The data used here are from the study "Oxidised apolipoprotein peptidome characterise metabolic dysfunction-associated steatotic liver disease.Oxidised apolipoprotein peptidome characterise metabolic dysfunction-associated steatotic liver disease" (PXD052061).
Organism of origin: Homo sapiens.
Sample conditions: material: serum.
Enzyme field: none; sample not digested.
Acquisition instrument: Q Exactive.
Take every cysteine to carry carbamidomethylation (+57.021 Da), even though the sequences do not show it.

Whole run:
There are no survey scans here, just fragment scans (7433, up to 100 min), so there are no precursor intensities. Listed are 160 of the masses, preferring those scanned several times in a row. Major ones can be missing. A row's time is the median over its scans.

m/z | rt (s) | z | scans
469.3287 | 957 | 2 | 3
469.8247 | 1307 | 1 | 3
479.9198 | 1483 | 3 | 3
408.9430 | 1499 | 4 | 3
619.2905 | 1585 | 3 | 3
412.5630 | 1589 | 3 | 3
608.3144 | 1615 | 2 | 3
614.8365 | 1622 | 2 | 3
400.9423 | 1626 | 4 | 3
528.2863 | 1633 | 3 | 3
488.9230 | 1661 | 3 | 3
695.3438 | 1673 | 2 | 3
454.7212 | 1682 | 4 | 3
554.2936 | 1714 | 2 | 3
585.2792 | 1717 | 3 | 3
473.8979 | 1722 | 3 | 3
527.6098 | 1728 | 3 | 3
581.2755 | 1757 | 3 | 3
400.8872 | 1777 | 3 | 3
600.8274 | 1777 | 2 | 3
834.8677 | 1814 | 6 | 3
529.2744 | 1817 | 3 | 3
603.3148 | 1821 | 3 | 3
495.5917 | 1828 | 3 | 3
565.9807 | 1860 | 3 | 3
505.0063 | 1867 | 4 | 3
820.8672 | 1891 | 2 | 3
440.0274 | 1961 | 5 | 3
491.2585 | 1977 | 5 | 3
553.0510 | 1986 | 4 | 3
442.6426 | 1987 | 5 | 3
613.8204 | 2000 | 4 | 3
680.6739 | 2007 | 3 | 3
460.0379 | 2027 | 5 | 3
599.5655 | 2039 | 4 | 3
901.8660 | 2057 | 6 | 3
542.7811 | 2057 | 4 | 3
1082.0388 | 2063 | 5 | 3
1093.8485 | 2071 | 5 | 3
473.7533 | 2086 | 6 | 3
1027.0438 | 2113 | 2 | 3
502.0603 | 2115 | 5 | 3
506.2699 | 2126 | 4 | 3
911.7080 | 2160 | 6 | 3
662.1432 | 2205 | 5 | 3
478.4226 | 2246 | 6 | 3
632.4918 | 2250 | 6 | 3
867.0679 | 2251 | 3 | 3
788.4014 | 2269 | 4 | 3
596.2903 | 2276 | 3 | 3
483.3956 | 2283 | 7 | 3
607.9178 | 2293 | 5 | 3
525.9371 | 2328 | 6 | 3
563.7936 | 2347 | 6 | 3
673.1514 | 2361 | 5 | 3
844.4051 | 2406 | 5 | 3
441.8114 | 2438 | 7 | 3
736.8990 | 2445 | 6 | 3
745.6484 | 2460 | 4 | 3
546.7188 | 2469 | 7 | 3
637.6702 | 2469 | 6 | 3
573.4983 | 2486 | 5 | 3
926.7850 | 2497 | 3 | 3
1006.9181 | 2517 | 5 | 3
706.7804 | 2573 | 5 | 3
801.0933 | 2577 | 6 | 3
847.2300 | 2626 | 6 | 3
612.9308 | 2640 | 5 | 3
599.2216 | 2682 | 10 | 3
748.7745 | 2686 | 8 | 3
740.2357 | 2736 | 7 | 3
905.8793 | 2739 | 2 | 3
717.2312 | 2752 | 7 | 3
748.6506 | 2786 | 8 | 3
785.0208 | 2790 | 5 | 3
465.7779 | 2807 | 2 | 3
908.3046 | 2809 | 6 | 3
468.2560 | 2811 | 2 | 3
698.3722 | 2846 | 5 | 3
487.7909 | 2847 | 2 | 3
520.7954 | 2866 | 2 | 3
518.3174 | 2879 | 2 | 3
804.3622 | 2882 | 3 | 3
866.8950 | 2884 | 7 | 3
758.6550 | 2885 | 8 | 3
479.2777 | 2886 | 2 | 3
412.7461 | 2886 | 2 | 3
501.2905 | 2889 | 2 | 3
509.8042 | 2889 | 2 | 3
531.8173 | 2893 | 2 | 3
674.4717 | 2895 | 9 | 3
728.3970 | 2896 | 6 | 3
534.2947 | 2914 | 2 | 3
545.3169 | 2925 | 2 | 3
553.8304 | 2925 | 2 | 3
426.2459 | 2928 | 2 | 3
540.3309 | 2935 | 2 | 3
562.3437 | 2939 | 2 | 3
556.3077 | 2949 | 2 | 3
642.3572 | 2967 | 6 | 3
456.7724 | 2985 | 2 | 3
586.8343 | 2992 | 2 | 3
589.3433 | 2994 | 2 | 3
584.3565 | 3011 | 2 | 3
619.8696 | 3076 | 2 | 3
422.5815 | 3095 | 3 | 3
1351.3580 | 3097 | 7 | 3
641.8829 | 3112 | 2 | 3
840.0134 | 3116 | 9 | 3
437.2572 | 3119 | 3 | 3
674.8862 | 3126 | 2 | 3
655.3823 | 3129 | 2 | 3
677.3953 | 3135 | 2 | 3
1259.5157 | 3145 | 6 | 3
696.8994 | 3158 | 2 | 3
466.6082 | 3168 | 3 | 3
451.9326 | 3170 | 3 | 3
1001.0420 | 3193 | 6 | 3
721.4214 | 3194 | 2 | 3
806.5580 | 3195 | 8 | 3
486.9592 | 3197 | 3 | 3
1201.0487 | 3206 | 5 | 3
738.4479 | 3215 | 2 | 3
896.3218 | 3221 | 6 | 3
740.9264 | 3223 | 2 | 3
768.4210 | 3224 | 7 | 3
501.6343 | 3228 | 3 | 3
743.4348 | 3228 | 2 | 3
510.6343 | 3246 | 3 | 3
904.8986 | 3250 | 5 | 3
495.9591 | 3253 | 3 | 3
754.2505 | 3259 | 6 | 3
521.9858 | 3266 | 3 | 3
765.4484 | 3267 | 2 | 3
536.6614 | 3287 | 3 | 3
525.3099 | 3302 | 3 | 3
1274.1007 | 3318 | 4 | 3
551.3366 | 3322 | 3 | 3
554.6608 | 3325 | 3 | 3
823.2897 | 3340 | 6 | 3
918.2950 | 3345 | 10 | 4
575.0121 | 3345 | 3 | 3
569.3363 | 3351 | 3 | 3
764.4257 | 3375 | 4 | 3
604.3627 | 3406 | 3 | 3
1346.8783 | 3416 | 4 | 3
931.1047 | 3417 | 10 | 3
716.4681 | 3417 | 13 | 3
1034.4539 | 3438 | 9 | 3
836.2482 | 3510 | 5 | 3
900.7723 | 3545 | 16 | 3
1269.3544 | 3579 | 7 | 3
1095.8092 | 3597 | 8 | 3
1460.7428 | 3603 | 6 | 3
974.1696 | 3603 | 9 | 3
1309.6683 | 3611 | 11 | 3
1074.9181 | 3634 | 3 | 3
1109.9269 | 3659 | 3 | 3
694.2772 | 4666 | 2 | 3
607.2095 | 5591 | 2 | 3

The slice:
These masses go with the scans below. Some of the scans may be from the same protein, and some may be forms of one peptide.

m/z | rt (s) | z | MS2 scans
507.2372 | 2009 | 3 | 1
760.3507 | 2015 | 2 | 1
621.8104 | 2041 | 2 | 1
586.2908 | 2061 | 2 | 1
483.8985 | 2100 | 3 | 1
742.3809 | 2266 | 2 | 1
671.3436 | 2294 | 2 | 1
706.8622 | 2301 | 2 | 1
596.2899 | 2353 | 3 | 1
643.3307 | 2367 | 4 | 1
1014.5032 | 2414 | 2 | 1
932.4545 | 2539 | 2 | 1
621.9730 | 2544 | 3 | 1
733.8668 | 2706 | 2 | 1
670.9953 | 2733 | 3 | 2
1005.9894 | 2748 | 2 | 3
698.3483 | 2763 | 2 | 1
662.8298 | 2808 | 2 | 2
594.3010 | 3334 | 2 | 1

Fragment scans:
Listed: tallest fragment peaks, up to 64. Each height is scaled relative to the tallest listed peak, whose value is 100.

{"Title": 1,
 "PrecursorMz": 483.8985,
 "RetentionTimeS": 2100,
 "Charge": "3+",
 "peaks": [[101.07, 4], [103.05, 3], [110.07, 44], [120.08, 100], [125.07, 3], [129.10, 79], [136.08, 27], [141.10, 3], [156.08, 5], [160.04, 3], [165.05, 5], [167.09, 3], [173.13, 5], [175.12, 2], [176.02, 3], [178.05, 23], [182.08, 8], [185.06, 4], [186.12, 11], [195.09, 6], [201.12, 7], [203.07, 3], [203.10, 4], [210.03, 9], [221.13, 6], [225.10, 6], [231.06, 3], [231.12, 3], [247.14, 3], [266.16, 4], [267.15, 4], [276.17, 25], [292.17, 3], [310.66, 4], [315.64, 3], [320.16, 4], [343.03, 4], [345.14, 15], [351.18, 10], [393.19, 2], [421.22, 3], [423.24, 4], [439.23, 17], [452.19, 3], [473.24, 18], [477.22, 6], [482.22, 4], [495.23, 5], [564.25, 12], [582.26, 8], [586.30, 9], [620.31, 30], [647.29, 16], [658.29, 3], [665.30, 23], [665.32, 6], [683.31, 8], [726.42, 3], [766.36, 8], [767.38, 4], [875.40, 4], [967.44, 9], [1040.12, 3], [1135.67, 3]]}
Peak identities:
- 182.08: y1
- 345.14: y2
- 473.24: y3
- 620.31: y4
- 310.66: y4^2
- 767.38: y5
- 351.18: b3
- 495.23: b5
- 582.26: b6
- 683.31: b7
- 477.22: b5-H2O
- 564.25: b6-H2O
- 665.30: b7-H2O
- 186.12: a2
- 225.10: internal-HS
- 276.17: internal-FK
- 292.17: internal-KY
- 423.24: internal-FFK
- 439.23: internal-FKY
- 586.30: internal-FFKY
- 110.07: H immonium
- 120.08: F immonium
- 136.08: Y immonium
Peptide call: NVHSGSTFFKYY
Est. probability: 0.99
Protein: Inter-alpha-trypsin inhibitor heavy chain H4 (ITIH4, Q14624)

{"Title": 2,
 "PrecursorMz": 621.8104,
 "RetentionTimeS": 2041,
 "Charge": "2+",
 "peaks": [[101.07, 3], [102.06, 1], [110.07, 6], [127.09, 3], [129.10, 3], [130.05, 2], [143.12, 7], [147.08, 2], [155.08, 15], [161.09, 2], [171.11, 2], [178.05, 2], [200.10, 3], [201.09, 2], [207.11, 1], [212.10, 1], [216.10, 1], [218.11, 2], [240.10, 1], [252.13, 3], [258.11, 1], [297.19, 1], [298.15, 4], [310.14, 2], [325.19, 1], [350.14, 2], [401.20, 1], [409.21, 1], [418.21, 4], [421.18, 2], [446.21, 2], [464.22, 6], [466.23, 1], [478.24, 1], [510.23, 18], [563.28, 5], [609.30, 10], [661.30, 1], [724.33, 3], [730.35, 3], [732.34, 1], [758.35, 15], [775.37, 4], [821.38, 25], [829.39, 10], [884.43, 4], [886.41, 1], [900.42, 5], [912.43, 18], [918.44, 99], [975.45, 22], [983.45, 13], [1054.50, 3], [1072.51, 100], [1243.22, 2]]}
Peak identities:
- 161.09: y2
- 298.15: y3
- 510.23: y5
- 609.30: y6
- 724.33: y7
- 821.38: y8
- 918.44: y9
- 975.45: y10
- 1072.51: y11
- 171.11: b2
- 325.19: b4
- 900.42: y9-H2O
- 1054.50: y11-H2O
- 143.12: a2
- 297.19: a4
- 127.09: internal-PG-CO
- 155.08: internal-PG
- 252.13: internal-PGP
- 310.14: internal-PPD
- 409.21: internal-PPDV
- 421.18: internal-PDHA
- 464.22: internal-PGPPD
- 563.28: internal-PGPPDV
- 110.07: H immonium
Peptide call: GLPGPPDVPDHAA
Est. probability: 0.99
Protein: Inter-alpha-trypsin inhibitor heavy chain H4 (ITIH4, Q14624)

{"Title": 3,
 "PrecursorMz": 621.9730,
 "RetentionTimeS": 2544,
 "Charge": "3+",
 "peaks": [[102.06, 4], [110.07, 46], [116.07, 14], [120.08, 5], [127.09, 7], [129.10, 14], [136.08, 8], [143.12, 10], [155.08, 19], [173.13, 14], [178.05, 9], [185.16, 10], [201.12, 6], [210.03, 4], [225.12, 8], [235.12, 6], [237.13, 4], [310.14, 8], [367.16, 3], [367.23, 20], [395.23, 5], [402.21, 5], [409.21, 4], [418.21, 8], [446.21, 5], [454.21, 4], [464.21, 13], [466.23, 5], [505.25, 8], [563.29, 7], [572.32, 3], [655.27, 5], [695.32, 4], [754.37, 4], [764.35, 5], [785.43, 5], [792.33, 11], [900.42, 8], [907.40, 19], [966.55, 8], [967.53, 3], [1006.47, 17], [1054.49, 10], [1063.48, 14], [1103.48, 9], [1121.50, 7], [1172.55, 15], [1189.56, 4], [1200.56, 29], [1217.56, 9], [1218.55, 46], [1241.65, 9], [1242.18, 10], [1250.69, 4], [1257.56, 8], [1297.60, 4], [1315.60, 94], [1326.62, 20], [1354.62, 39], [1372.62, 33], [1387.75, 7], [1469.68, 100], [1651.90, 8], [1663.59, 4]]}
Peak identities:
- 116.07: y1
- 695.32: y6
- 907.40: y8
- 454.21: y8^2
- 1006.47: y9
- 1121.50: y10
- 1218.55: y11
- 1315.60: y12
- 1372.62: y13
- 1469.68: y14
- 225.12: b2
- 395.23: b4
- 235.12: y2-H2O
- 792.33: y7-H2O
- 1103.48: y10-H2O
- 1200.56: y11-H2O
- 1297.60: y12-H2O
- 1354.62: y13-H2O
- 367.23: a4
- 127.09: internal-PG-CO
- 155.08: internal-PG
- 310.14: internal-PPD
- 367.16: internal-GPPD
- 409.21: internal-PPDV
- 464.21: internal-PGPPD
- 563.29: internal-PGPPDV
- 110.07: H immonium
- 136.08: Y immonium
Peptide call: (pyro)-QLGLPGPPDVPDHAAYHP
Est. probability: 0.99
Protein: Inter-alpha-trypsin inhibitor heavy chain H4 (ITIH4, Q14624)

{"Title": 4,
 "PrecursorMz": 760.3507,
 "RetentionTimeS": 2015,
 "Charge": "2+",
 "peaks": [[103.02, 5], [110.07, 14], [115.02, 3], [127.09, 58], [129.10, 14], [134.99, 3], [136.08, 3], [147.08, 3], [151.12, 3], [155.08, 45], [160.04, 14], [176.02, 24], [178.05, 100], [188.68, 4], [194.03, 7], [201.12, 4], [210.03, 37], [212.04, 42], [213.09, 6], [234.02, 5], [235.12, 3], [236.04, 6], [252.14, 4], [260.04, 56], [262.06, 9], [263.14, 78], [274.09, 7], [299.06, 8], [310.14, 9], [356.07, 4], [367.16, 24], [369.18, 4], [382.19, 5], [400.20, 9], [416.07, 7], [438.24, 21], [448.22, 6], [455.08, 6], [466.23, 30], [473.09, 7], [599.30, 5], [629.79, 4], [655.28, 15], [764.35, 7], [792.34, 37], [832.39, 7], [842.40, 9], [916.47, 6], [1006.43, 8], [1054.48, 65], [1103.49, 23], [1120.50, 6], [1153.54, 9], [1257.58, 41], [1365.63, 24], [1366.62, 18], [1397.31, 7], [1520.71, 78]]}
Peak identities:
- 263.14: y2
- 400.20: y3
- 842.40: y7
- 1054.48: y9
- 1153.54: y10
- 1365.63: y12
- 155.08: b2
- 252.14: b3
- 367.16: b4
- 466.23: b5
- 1120.50: b11
- 1257.58: b12
- 382.19: y3-H2O
- 448.22: b5-H2O
- 127.09: a2
- 438.24: a5
- 310.14: internal-PPD
- 655.28: internal-PDHAAY
- 110.07: H immonium
- 136.08: Y immonium
Peptide call: GPPDVPDHAAYHPF
Est. probability: 0.99
Protein: Inter-alpha-trypsin inhibitor heavy chain H4 (ITIH4, Q14624)

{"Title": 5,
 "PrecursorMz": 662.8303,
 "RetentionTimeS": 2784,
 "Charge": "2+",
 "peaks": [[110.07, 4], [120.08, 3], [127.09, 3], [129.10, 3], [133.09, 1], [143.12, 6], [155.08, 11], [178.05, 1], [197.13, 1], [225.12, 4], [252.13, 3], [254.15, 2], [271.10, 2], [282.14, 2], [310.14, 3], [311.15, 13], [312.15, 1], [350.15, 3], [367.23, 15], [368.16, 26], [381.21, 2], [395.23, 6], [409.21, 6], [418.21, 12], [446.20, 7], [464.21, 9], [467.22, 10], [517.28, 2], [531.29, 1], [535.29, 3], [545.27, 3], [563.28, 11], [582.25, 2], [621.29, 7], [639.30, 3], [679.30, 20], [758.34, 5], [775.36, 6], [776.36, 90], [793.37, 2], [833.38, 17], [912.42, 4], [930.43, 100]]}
Relative to scan 3, this peptide measures about 539.25 Da lighter. Shared peaks include that scan's b2 and b4. Shifted by that mass: scan 3's y8 to 368.16 (y3 here), y9 to 467.22 (y4 here), y10 to 582.25 (y5 here), y11 to 679.30 (y6 here), y12 to 776.36 (y7 here).
Peak identities:
- 271.10: y2
- 368.16: y3
- 467.22: y4
- 582.25: y5
- 679.30: y6
- 776.36: y7
- 833.38: y8
- 930.43: y9
- 225.12: b2
- 282.14: b3
- 395.23: b4
- 350.15: y3-H2O
- 758.34: y7-H2O
- 912.42: y9-H2O
- 531.29: b6-H2O
- 197.13: a2
- 254.15: a3
- 367.23: a4
- 127.09: internal-PG-CO
- 155.08: internal-PG
- 252.13: internal-PGP
- 310.14: internal-PPD
- 312.15: internal-PDV
- 409.21: internal-PPDV
- 464.21: internal-PGPPD
- 563.28: internal-PGPPDV
- 621.29: internal-PPDVPD
- 110.07: H immonium
Peptide call: (pyro)-QLGLPGPPDVPDH
Est. probability: 0.99
Protein: Inter-alpha-trypsin inhibitor heavy chain H4 (ITIH4, Q14624)

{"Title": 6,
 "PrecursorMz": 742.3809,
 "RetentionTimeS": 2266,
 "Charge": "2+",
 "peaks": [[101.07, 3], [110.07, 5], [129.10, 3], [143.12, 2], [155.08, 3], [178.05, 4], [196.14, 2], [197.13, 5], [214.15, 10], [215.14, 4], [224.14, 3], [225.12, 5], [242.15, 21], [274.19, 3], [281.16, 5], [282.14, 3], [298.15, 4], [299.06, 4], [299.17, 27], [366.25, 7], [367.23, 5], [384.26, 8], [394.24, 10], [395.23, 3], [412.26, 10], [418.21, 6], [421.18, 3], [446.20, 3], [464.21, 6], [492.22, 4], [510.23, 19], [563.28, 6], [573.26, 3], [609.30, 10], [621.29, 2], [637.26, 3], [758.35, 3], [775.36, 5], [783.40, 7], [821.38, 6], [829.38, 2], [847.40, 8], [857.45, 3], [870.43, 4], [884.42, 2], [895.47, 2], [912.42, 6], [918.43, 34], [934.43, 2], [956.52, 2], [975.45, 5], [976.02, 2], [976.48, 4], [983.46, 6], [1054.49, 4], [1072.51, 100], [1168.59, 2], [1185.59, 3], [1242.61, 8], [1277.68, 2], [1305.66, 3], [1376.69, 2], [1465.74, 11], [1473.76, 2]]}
Compared with scan 2, the neutral mass is about 241.14 Da heavier. The peaks in common include that scan's y3, y5, y6, y8, y9, y10 and y11. Moved by the same mass: scan 2's b2 to 412.26 (b4 here).
Peak identities:
- 298.15: y3
- 510.23: y5
- 609.30: y6
- 821.38: y8
- 918.43: y9
- 975.45: y10
- 1072.51: y11
- 1185.59: y12
- 1242.61: y13
- 242.15: b2
- 299.17: b3
- 412.26: b4
- 492.22: y5-H2O
- 1054.49: y11-H2O
- 224.14: b2-H2O
- 225.12: b2-NH3
- 281.16: b3-H2O
- 282.14: b3-NH3
- 394.24: b4-H2O
- 395.23: b4-NH3
- 857.45: b9-H2O
- 956.52: b10-H2O
- 1168.59: b12-H2O
- 1305.66: b13-H2O
- 1376.69: b14-H2O
- 101.07: a1
- 214.15: a2
- 384.26: a4
- 155.08: internal-PG
- 197.13: internal-VP
- 421.18: internal-PDHA
- 464.21: internal-PGPPD
- 563.28: internal-PGPPDV
- 621.29: internal-PPDVPD
- 110.07: H immonium
Peptide call: QLGLPGPPDVPDHAA
Est. probability: 0.99
Protein: Inter-alpha-trypsin inhibitor heavy chain H4 (ITIH4, Q14624)

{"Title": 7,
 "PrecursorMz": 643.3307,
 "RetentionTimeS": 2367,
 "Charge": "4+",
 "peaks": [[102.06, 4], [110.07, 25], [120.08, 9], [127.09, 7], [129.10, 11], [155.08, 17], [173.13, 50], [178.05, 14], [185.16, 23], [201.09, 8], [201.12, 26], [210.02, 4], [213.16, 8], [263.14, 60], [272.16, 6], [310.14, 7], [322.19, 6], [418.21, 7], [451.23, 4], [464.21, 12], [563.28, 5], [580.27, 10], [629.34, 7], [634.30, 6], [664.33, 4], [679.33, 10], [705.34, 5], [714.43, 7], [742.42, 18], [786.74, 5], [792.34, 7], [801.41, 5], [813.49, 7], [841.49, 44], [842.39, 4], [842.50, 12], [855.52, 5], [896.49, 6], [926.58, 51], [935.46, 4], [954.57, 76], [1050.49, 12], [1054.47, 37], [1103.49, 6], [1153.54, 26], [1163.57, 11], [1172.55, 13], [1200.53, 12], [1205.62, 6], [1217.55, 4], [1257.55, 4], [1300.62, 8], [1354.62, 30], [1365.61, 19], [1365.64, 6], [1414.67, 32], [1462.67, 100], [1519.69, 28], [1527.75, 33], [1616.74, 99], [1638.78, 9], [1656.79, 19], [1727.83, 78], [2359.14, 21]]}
Relative to scan 4, this peptide measures about 1050.61 Da heavier. The peaks in common include that scan's y2, y7, y9, y10 and y12.
Peak identities:
- 263.14: y2
- 634.30: y5
- 705.34: y6
- 842.39: y7
- 1054.47: y9
- 1153.54: y10
- 1365.61: y12
- 1462.67: y13
- 1519.69: y14
- 1616.74: y15
- 213.16: b2
- 841.49: b8
- 954.57: b9
- 185.16: a2
- 813.49: a8
- 926.58: a9
- 127.09: internal-PG-CO
- 155.08: internal-PG
- 310.14: internal-PPD
- 464.21: internal-PGPPD
- 563.28: internal-PGPPDV
- 110.07: H immonium
- 120.08: F immonium
Peptide call: VLSSRQLGLPGPPDVPDHAAYHPF
Est. probability: 0.90
Protein: Inter-alpha-trypsin inhibitor heavy chain H4 (ITIH4, Q14624)
Apparently also in the isolation window: SLAELGGHLDQQVEEFR, charge 3, m/z 643.32; its peaks: b2 201.12, b3 272.16, y2 322.19, y3 451.23, y4 580.27, y7 935.46, y8 1050.49, y9 1163.57, y10 1300.62, y12 1414.67, y13 1527.75, y14 1656.79, y15 1727.83

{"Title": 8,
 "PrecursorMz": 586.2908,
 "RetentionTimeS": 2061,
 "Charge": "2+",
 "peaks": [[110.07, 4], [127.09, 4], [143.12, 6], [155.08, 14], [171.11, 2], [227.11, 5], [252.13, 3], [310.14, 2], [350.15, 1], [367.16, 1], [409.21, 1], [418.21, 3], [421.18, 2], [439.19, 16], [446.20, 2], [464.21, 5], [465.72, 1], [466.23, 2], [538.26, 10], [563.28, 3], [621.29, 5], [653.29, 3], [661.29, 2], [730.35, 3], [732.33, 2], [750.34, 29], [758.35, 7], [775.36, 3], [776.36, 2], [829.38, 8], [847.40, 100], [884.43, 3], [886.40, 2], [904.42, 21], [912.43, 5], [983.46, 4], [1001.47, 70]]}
Relative to scan 2, this peptide measures about 71.04 Da lighter. Recurring here: that scan's b2. Moved by the same mass: scan 2's y3 to 227.11 (y2 here), y5 to 439.19 (y4 here), y6 to 538.26 (y5 here), y7 to 653.29 (y6 here), y8 to 750.34 (y7 here).
Peak identities:
- 227.11: y2
- 439.19: y4
- 538.26: y5
- 653.29: y6
- 750.34: y7
- 847.40: y8
- 904.42: y9
- 1001.47: y10
- 171.11: b2
- 421.18: y4-H2O
- 732.33: y7-H2O
- 829.38: y8-H2O
- 886.40: y9-H2O
- 983.46: y10-H2O
- 143.12: a2
- 127.09: internal-PG-CO
- 155.08: internal-PG
- 252.13: internal-PGP
- 310.14: internal-PPD
- 350.15: internal-PDH
- 367.16: internal-GPPD
- 409.21: internal-PPDV
- 464.21: internal-PGPPD
- 563.28: internal-PGPPDV
- 621.29: internal-PPDVPD
- 661.29: internal-PDVPDH
- 110.07: H immonium
Peptide call: GLPGPPDVPDHA
Est. probability: 0.99
Protein: Inter-alpha-trypsin inhibitor heavy chain H4 (ITIH4, Q14624)

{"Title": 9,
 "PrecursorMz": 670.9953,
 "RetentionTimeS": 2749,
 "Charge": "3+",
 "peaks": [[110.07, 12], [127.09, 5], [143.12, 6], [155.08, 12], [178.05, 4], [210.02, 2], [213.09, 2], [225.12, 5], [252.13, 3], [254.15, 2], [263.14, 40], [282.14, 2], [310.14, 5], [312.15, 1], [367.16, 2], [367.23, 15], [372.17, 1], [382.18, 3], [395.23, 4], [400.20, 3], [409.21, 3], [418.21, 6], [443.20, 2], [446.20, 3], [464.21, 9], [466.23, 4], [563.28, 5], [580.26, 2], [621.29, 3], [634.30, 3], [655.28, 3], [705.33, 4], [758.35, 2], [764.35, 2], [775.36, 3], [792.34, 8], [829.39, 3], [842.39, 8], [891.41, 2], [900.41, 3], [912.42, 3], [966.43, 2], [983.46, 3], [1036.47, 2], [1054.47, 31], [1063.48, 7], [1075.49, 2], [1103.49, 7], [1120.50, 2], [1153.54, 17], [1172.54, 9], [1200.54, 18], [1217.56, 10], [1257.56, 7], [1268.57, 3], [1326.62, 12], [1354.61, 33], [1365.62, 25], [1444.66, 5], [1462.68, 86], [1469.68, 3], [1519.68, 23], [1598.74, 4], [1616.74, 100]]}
Compared with scan 3, this peptide measures about 147.07 Da heavier. The peaks in common include scan 3's b2 and b4. Shifted by that mass: that scan's y1 to 263.14 (y2 here), y6 to 842.39 (y7 here), y8 to 1054.47 (y9 here), y9 to 1153.54 (y10 here), y10 to 1268.57 (y11 here).
Peak identities:
- 263.14: y2
- 400.20: y3
- 634.30: y5
- 705.33: y6
- 842.39: y7
- 1054.47: y9
- 1153.54: y10
- 1268.57: y11
- 1365.62: y12
- 1462.68: y13
- 1519.68: y14
- 1616.74: y15
- 225.12: b2
- 282.14: b3
- 395.23: b4
- 382.18: y3-H2O
- 1036.47: y9-H2O
- 1444.66: y13-H2O
- 1598.74: y15-H2O
- 254.15: a3
- 367.23: a4
- 127.09: internal-PG-CO
- 155.08: internal-PG
- 213.09: internal-PD
- 252.13: internal-PGP
- 310.14: internal-PPD
- 312.15: internal-PDV
- 372.17: internal-AYH
- 409.21: internal-PPDV
- 443.20: internal-HAAY
- 464.21: internal-PGPPD
- 563.28: internal-PGPPDV
- 621.29: internal-PPDVPD
- 655.28: internal-PDHAAY
- 110.07: H immonium
Peptide call: (pyro)-QLGLPGPPDVPDHAAYHPF
Est. probability: 0.99
Protein: Inter-alpha-trypsin inhibitor heavy chain H4 (ITIH4, Q14624)

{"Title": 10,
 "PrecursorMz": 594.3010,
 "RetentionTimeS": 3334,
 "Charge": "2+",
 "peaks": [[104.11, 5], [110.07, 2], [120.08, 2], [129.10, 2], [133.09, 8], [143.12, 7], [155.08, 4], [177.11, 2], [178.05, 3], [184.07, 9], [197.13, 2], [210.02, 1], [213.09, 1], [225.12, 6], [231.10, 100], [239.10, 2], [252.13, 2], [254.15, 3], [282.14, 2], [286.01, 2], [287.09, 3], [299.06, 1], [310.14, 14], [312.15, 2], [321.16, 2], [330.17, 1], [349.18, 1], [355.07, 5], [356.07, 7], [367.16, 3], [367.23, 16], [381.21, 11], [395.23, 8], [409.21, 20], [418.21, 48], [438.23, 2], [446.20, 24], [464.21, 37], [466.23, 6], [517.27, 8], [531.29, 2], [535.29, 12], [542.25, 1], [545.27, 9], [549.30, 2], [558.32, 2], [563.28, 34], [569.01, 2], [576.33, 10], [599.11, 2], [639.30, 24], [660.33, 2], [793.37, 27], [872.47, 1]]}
Against scan 5, this peptide measures about 137.06 Da lighter. Recurring here: scan 5's b2, b3 and b4. Moved by the same mass: scan 5's y3 to 231.10 (y2 here), y4 to 330.17 (y3 here), y6 to 542.25 (y5 here), y7 to 639.30 (y6 here), y9 to 793.37 (y8 here).
Peak identities:
- 231.10: y2
- 330.17: y3
- 542.25: y5
- 639.30: y6
- 793.37: y8
- 225.12: b2
- 282.14: b3
- 395.23: b4
- 549.30: b6
- 213.09: y2-H2O
- 312.15: y3-H2O
- 531.29: b6-H2O
- 197.13: a2
- 254.15: a3
- 367.23: a4
- 252.13: internal-PGP
- 310.14: internal-PPD
- 349.18: internal-PGPP
- 409.21: internal-PPDV
- 464.21: internal-PGPPD
- 563.28: internal-PGPPDV
Peptide call: (pyro)-QLGLPGPPDVPD
Est. probability: 0.99
Protein: Inter-alpha-trypsin inhibitor heavy chain H4 (ITIH4, Q14624)

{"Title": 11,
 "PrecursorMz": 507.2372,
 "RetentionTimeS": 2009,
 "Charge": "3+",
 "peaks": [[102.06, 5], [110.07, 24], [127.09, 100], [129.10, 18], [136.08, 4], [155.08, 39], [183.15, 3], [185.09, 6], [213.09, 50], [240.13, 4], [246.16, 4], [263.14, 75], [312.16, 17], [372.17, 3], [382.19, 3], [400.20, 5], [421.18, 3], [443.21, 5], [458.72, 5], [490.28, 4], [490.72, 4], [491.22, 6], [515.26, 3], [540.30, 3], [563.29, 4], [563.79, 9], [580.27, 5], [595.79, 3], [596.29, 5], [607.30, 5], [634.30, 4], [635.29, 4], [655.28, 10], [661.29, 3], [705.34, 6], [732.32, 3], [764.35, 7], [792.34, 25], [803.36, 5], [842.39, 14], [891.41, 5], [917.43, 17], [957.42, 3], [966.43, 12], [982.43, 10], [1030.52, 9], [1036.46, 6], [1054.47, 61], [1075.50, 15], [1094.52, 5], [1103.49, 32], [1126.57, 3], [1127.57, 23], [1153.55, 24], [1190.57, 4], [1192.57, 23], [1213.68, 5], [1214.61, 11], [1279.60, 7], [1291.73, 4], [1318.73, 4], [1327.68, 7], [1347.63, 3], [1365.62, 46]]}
Same neutral mass as scan 4, at another charge and at about the same time. Recurring here: scan 4's b2, y2, y3, y7, y9, y10 and y12.
Peak identities:
- 263.14: y2
- 400.20: y3
- 634.30: y5
- 705.34: y6
- 842.39: y7
- 957.42: y8
- 1054.47: y9
- 1153.55: y10
- 1365.62: y12
- 155.08: b2
- 563.29: b6
- 382.19: y3-H2O
- 1036.46: y9-H2O
- 127.09: a2
- 185.09: internal-PD-CO
- 213.09: internal-PD
- 312.16: internal-PDV
- 372.17: internal-AYH
- 421.18: internal-PDHA
- 443.21: internal-HAAY
- 655.28: internal-PDHAAY
- 661.29: internal-PDVPDH
- 110.07: H immonium
- 136.08: Y immonium
Peptide call: GPPDVPDHAAYHPF
Est. probability: 0.99
Protein: Inter-alpha-trypsin inhibitor heavy chain H4 (ITIH4, Q14624)

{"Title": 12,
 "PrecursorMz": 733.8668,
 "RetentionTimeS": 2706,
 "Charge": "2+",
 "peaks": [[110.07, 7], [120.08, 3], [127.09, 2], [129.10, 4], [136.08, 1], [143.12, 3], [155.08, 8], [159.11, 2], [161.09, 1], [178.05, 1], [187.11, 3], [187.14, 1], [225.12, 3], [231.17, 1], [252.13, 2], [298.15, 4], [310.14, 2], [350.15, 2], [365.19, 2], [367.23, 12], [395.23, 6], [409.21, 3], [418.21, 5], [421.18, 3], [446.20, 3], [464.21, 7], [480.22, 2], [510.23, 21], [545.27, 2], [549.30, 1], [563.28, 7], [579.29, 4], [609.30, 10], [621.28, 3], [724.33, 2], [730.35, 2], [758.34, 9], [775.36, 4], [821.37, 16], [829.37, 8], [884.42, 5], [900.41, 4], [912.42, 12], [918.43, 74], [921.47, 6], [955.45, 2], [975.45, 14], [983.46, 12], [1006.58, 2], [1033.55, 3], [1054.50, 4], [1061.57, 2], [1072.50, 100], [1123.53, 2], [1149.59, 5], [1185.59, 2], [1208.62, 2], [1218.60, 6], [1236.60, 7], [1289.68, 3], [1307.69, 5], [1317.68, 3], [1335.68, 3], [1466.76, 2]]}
Compared with scan 6, the neutral mass is about 17.03 Da lighter. Recurring here: that scan's y3, y5, y6, y8, y9, y10, y11 and y12. Moved by the same mass: that scan's b2 to 225.12, b4 to 395.23.
Peak identities:
- 161.09: y2
- 298.15: y3
- 510.23: y5
- 609.30: y6
- 724.33: y7
- 821.37: y8
- 918.43: y9
- 975.45: y10
- 1072.50: y11
- 1185.59: y12
- 225.12: b2
- 395.23: b4
- 549.30: b6
- 900.41: y9-H2O
- 1054.50: y11-H2O
- 367.23: a4
- 127.09: internal-PG-CO
- 155.08: internal-PG
- 252.13: internal-PGP
- 310.14: internal-PPD
- 350.15: internal-PDH
- 409.21: internal-PPDV
- 421.18: internal-PDHA
- 464.21: internal-PGPPD
- 563.28: internal-PGPPDV
- 621.28: internal-PPDVPD
- 110.07: H immonium
Peptide call: (pyro)-QLGLPGPPDVPDHAA
Est. probability: 0.99
Protein: Inter-alpha-trypsin inhibitor heavy chain H4 (ITIH4, Q14624)

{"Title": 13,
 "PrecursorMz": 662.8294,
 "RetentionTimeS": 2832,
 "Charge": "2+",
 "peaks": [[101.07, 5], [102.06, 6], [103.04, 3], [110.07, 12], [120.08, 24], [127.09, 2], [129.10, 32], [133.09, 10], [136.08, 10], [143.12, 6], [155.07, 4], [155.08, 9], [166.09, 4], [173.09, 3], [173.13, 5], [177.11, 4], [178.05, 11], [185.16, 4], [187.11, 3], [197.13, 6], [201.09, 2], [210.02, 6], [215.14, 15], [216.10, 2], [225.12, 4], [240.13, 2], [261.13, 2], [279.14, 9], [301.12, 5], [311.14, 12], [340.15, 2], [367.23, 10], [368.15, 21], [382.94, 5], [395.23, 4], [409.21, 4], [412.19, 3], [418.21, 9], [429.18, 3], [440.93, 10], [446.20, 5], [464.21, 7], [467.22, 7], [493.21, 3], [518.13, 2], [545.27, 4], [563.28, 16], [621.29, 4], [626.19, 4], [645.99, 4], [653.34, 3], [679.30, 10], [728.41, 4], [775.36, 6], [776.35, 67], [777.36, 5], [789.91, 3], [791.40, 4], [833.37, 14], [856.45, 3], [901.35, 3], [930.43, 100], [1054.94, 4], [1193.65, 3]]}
The same precursor as scan 5. The peaks in common include scan 5's b2, b4, y3, y4, y6, y7, y8 and y9.
Peak identities:
- 368.15: y3
- 467.22: y4
- 679.30: y6
- 340.15: y6^2
- 776.35: y7
- 833.37: y8
- 930.43: y9
- 225.12: b2
- 395.23: b4
- 197.13: a2
- 367.23: a4
- 127.09: internal-PG-CO
- 155.08: internal-PG
- 409.21: internal-PPDV
- 464.21: internal-PGPPD
- 563.28: internal-PGPPDV
- 621.29: internal-PPDVPD
- 101.07: Q immonium
- 110.07: H immonium
Peptide call: (pyro)-QLGLPGPPDVPDH
Est. probability: 0.99
Protein: Inter-alpha-trypsin inhibitor heavy chain H4 (ITIH4, Q14624)

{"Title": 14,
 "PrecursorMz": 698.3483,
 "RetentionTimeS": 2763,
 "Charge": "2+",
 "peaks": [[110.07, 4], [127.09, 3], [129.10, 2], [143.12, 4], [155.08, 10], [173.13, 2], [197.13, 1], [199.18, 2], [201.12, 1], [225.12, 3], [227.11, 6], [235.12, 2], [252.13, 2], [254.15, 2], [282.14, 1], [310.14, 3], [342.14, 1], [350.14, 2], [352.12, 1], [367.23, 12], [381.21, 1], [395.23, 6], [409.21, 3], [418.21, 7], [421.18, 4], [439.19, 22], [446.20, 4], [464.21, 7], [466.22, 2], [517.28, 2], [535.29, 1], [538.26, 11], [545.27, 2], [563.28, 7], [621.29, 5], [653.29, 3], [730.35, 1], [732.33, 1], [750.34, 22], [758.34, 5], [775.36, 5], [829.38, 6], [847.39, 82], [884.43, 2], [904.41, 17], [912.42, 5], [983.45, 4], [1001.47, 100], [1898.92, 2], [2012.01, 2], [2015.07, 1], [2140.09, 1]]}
Relative to scan 5, the neutral mass is about 71.04 Da heavier. Shared peaks include that scan's b2, b3 and b4. Shifted by that mass: scan 5's y2 to 342.14 (y3 here), y3 to 439.19 (y4 here), y4 to 538.26 (y5 here), y5 to 653.29 (y6 here), y6 to 750.34 (y7 here).
Peak identities:
- 227.11: y2
- 342.14: y3
- 439.19: y4
- 538.26: y5
- 653.29: y6
- 750.34: y7
- 847.39: y8
- 904.41: y9
- 1001.47: y10
- 225.12: b2
- 282.14: b3
- 395.23: b4
- 421.18: y4-H2O
- 732.33: y7-H2O
- 829.38: y8-H2O
- 983.45: y10-H2O
- 197.13: a2
- 254.15: a3
- 367.23: a4
- 127.09: internal-PG-CO
- 155.08: internal-PG
- 252.13: internal-PGP
- 310.14: internal-PPD
- 350.14: internal-PDH
- 409.21: internal-PPDV
- 464.21: internal-PGPPD
- 563.28: internal-PGPPDV
- 621.29: internal-PPDVPD
- 110.07: H immonium
Peptide call: (pyro)-QLGLPGPPDVPDHA
Est. probability: 0.99
Protein: Inter-alpha-trypsin inhibitor heavy chain H4 (ITIH4, Q14624)

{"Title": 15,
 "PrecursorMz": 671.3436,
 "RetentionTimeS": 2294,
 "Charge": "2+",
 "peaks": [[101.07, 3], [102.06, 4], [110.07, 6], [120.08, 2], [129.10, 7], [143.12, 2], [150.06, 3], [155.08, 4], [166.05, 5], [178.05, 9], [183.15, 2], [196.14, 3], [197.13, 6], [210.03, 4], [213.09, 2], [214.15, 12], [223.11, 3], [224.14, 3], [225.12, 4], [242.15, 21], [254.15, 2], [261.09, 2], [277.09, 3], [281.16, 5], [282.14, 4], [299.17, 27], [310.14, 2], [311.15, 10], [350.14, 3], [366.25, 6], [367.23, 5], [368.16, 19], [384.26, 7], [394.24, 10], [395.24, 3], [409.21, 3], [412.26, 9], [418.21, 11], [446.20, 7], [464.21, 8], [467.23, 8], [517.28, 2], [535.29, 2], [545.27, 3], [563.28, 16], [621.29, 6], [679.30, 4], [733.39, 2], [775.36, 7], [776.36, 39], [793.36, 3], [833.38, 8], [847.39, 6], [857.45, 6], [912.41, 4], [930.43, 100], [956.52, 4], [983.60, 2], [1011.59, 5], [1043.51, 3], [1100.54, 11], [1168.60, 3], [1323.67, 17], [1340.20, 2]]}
Relative to scan 5, the neutral mass is about 17.03 Da heavier. Shared peaks include that scan's y3, y4, y7, y8 and y9. Moved by the same mass: that scan's b2 to 242.15, b3 to 299.17, b4 to 412.26.
Peak identities:
- 368.16: y3
- 467.23: y4
- 776.36: y7
- 833.38: y8
- 930.43: y9
- 1043.51: y10
- 1100.54: y11
- 242.15: b2
- 299.17: b3
- 412.26: b4
- 350.14: y3-H2O
- 912.41: y9-H2O
- 224.14: b2-H2O
- 225.12: b2-NH3
- 281.16: b3-H2O
- 282.14: b3-NH3
- 394.24: b4-H2O
- 857.45: b9-H2O
- 956.52: b10-H2O
- 1168.60: b12-H2O
- 214.15: a2
- 384.26: a4
- 155.08: internal-PG
- 197.13: internal-VP
- 213.09: internal-PD
- 310.14: internal-PPD
- 409.21: internal-PPDV
- 464.21: internal-PGPPD
- 563.28: internal-PGPPDV
- 621.29: internal-PPDVPD
- 110.07: H immonium
Peptide call: QLGLPGPPDVPDH
Est. probability: 0.99
Protein: Inter-alpha-trypsin inhibitor heavy chain H4 (ITIH4, Q14624)

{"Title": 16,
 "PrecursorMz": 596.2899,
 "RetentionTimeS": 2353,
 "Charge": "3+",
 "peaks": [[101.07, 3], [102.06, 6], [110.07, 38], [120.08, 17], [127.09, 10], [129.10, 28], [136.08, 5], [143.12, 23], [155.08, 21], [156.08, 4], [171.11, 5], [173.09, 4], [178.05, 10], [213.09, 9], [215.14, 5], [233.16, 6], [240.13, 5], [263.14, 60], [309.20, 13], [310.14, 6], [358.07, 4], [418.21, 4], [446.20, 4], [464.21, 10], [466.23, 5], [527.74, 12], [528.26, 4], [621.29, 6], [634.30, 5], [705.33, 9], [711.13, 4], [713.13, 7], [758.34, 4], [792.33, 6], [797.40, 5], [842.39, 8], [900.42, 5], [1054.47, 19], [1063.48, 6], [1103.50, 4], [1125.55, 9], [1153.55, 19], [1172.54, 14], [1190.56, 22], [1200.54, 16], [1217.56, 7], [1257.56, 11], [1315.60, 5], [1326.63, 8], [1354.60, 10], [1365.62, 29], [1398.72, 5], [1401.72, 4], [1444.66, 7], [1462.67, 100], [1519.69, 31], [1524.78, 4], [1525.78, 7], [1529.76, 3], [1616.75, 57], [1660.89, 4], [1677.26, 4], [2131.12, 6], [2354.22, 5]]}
Relative to scan 11, this peptide measures about 267.16 Da heavier. The peaks in common include scan 11's y2, y5, y6, y7, y9 and y12.
Peak identities:
- 263.14: y2
- 634.30: y5
- 705.33: y6
- 842.39: y7
- 1054.47: y9
- 527.74: y9^2
- 1365.62: y12
- 1462.67: y13
- 1519.69: y14
- 1616.75: y15
- 171.11: b2
- 1153.55: b12
- 1444.66: y13-H2O
- 143.12: a2
- 127.09: internal-PG-CO
- 155.08: internal-PG
- 213.09: internal-PD
- 310.14: internal-PPD
- 464.21: internal-PGPPD
- 621.29: internal-PPDVPD
- 110.07: H immonium
- 120.08: F immonium
- 136.08: Y immonium
Peptide call: GLPGPPDVPDHAAYHPF
Est. probability: 0.99
Protein: Inter-alpha-trypsin inhibitor heavy chain H4 (ITIH4, Q14624)

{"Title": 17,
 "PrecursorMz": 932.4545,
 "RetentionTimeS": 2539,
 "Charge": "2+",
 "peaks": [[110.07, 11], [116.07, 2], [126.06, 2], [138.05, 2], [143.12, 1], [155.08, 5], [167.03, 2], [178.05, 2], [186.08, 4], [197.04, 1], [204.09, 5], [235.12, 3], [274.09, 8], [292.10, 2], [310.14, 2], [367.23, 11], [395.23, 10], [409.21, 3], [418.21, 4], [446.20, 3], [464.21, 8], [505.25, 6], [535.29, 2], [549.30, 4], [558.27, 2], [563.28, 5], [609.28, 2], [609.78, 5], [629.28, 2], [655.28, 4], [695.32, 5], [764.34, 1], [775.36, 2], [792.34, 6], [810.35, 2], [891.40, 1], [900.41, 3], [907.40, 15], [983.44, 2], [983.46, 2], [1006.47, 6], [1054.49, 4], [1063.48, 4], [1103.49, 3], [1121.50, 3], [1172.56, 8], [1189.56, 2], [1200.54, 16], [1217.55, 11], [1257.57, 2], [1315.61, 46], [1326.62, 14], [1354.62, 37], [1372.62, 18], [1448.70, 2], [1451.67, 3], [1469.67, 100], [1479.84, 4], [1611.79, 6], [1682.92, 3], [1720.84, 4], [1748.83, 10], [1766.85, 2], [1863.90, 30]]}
The same neutral mass as scan 3, in a different charge state and at about the same time. The peaks in common include that scan's y1, y6, y8, y9, y10, y12, y13 and y14.
Peak identities:
- 116.07: y1
- 558.27: y5
- 695.32: y6
- 810.35: y7
- 907.40: y8
- 1006.47: y9
- 1121.50: y10
- 609.78: y11^2
- 1315.61: y12
- 1372.62: y13
- 1469.67: y14
- 395.23: b4
- 549.30: b6
- 1611.79: b16
- 1748.83: b17
- 235.12: y2-H2O
- 792.34: y7-H2O
- 1103.49: y10-H2O
- 1200.54: y11-H2O
- 1354.62: y13-H2O
- 1451.67: y14-H2O
- 367.23: a4
- 1720.84: a17
- 1863.90: parent
- 155.08: internal-PG
- 310.14: internal-PPD
- 409.21: internal-PPDV
- 464.21: internal-PGPPD
- 563.28: internal-PGPPDV
- 655.28: internal-PDHAAY
- 110.07: H immonium
Peptide call: (pyro)-QLGLPGPPDVPDHAAYHP
Est. probability: 0.99
Protein: Inter-alpha-trypsin inhibitor heavy chain H4 (ITIH4, Q14624)

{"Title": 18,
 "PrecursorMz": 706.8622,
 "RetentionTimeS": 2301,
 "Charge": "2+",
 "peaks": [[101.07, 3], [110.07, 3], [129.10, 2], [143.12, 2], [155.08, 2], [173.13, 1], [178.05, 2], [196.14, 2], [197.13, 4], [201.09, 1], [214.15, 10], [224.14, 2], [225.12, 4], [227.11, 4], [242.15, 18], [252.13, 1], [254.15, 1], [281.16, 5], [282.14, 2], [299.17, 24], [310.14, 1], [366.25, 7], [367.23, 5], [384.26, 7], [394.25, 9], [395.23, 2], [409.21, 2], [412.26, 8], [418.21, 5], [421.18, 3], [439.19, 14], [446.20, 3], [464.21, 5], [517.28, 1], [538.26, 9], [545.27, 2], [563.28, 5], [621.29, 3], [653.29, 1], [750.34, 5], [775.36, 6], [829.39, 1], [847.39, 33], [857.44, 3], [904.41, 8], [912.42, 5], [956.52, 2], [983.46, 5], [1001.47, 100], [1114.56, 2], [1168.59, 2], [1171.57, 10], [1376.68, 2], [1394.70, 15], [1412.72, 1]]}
Compared with scan 14, the neutral mass is about 17.03 Da heavier. Shared peaks include that scan's y2, y4, y5, y6, y7, y8, y9 and y10. Shifted by that mass: that scan's b2 to 242.15, b3 to 299.17, b4 to 412.26.
Peak identities:
- 227.11: y2
- 439.19: y4
- 538.26: y5
- 653.29: y6
- 750.34: y7
- 847.39: y8
- 904.41: y9
- 1001.47: y10
- 1114.56: y11
- 1171.57: y12
- 242.15: b2
- 299.17: b3
- 412.26: b4
- 421.18: y4-H2O
- 829.39: y8-H2O
- 983.46: y10-H2O
- 224.14: b2-H2O
- 225.12: b2-NH3
- 281.16: b3-H2O
- 282.14: b3-NH3
- 394.25: b4-H2O
- 395.23: b4-NH3
- 857.44: b9-H2O
- 956.52: b10-H2O
- 1168.59: b12-H2O
- 214.15: a2
- 384.26: a4
- 1412.72: parent
- 155.08: internal-PG
- 197.13: internal-VP
- 252.13: internal-PGP
- 310.14: internal-PPD
- 409.21: internal-PPDV
- 464.21: internal-PGPPD
- 563.28: internal-PGPPDV
- 621.29: internal-PPDVPD
- 110.07: H immonium
Peptide call: QLGLPGPPDVPDHA
Est. probability: 0.99
Protein: Inter-alpha-trypsin inhibitor heavy chain H4 (ITIH4, Q14624)

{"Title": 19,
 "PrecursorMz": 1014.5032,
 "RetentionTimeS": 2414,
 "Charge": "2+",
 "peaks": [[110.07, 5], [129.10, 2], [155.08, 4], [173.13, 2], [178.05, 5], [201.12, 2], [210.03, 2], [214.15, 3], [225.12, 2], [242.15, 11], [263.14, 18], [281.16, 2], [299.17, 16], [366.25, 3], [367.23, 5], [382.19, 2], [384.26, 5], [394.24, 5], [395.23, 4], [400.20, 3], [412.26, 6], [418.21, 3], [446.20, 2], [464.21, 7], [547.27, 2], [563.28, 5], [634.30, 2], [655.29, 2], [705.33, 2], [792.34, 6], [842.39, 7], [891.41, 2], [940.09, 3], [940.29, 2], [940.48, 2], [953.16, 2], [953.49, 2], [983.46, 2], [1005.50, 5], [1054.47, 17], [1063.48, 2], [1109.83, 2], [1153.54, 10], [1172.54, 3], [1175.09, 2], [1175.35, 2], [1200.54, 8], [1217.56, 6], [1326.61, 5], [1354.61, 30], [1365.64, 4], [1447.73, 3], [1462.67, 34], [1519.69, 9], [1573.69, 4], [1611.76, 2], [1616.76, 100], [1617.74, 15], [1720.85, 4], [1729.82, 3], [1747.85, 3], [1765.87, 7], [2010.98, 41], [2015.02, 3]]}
Against scan 9, this peptide measures about 17.03 Da heavier. Recurring here: that scan's y6, y7, y9, y10, y12, y13, y14 and y15. Moved by the same mass: that scan's b2 to 242.15, b3 to 299.17, b4 to 412.26.
Peak identities:
- 263.14: y2
- 400.20: y3
- 634.30: y5
- 705.33: y6
- 842.39: y7
- 1054.47: y9
- 1153.54: y10
- 1365.64: y12
- 1462.67: y13
- 1519.69: y14
- 1616.76: y15
- 1729.82: y16
- 242.15: b2
- 299.17: b3
- 412.26: b4
- 1765.87: b17
- 382.19: y3-H2O
- 225.12: b2-NH3
- 281.16: b3-H2O
- 394.24: b4-H2O
- 395.23: b4-NH3
- 1447.73: b15-H2O
- 1747.85: b17-H2O
- 214.15: a2
- 384.26: a4
- 1005.50: parent-H2O^2
- 155.08: internal-PG
- 464.21: internal-PGPPD
- 563.28: internal-PGPPDV
- 655.29: internal-PDHAAY
- 110.07: H immonium
Peptide call: QLGLPGPPDVPDHAAYHPF
Est. probability: 0.99
Protein: Inter-alpha-trypsin inhibitor heavy chain H4 (ITIH4, Q14624)

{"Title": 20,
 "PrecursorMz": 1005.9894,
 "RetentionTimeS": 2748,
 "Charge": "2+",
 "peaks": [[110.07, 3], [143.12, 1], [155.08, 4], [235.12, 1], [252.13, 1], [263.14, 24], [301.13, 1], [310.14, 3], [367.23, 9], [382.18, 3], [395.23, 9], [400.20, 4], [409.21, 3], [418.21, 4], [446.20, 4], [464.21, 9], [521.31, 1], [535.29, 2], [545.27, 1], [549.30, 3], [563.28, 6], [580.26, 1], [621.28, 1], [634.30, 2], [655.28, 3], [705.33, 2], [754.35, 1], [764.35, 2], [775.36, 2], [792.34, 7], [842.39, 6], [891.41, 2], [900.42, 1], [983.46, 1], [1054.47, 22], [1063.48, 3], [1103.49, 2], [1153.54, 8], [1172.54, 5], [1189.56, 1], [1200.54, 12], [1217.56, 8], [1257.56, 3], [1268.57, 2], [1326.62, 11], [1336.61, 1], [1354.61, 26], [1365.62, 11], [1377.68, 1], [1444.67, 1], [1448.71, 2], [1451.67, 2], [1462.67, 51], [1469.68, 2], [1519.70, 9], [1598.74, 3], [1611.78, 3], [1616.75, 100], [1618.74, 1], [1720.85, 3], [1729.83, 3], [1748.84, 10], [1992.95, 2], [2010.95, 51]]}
The same neutral mass as scan 9, at another charge and at about the same time. Recurring here: that scan's y7, y9, y10, y11, y12, y13, y14 and y15.
Peak identities:
- 263.14: y2
- 400.20: y3
- 634.30: y5
- 705.33: y6
- 842.39: y7
- 1054.47: y9
- 1153.54: y10
- 1268.57: y11
- 1365.62: y12
- 1462.67: y13
- 1519.70: y14
- 1616.75: y15
- 1729.83: y16
- 395.23: b4
- 549.30: b6
- 1377.68: b14
- 1448.71: b15
- 1611.78: b16
- 1748.84: b17
- 382.18: y3-H2O
- 1444.67: y13-H2O
- 1598.74: y15-H2O
- 367.23: a4
- 521.31: a6
- 1720.85: a17
- 2010.95: parent
- 155.08: internal-PG
- 235.12: internal-HP
- 252.13: internal-PGP
- 301.13: internal-YH
- 310.14: internal-PPD
- 409.21: internal-PPDV
- 464.21: internal-PGPPD
- 563.28: internal-PGPPDV
- 621.28: internal-PPDVPD
- 655.28: internal-PDHAAY
Peptide call: (pyro)-QLGLPGPPDVPDHAAYHPF
Est. probability: 0.99
Protein: Inter-alpha-trypsin inhibitor heavy chain H4 (ITIH4, Q14624)

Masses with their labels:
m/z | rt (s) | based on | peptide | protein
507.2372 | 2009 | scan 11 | GPPDVPDHAAYHPF | ITIH4
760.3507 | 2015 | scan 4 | GPPDVPDHAAYHPF | ITIH4
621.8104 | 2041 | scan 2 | GLPGPPDVPDHAA | ITIH4
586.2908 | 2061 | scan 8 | GLPGPPDVPDHA | ITIH4
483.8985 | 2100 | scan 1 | NVHSGSTFFKYY | ITIH4
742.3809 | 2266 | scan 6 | QLGLPGPPDVPDHAA | ITIH4
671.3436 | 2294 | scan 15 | QLGLPGPPDVPDH | ITIH4
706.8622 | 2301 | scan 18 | QLGLPGPPDVPDHA | ITIH4
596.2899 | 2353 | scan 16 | GLPGPPDVPDHAAYHPF | ITIH4
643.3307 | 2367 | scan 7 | VLSSRQLGLPGPPDVPDHAAYHPF | ITIH4
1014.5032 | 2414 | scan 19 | QLGLPGPPDVPDHAAYHPF | ITIH4
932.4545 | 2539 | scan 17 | (pyro)-QLGLPGPPDVPDHAAYHP | ITIH4
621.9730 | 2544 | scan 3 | (pyro)-QLGLPGPPDVPDHAAYHP | ITIH4
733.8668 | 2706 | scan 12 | (pyro)-QLGLPGPPDVPDHAA | ITIH4
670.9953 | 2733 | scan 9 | (pyro)-QLGLPGPPDVPDHAAYHPF | ITIH4
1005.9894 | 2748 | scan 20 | (pyro)-QLGLPGPPDVPDHAAYHPF | ITIH4
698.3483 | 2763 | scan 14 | (pyro)-QLGLPGPPDVPDHA | ITIH4
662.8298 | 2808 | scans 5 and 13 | (pyro)-QLGLPGPPDVPDH | ITIH4
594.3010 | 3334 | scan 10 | (pyro)-QLGLPGPPDVPD | ITIH4

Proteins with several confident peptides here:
- Scans 1, 2, 3, 4, 5, 6, 7, 8, 9, 10, 11, 12, 13, 14, 15, 16, 17, 18, 19 and 20: 12 peptides of Inter-alpha-trypsin inhibitor heavy chain H4 (ITIH4, Q14624). These scans cover residues 617-628 and 664-687 of its 930 residues.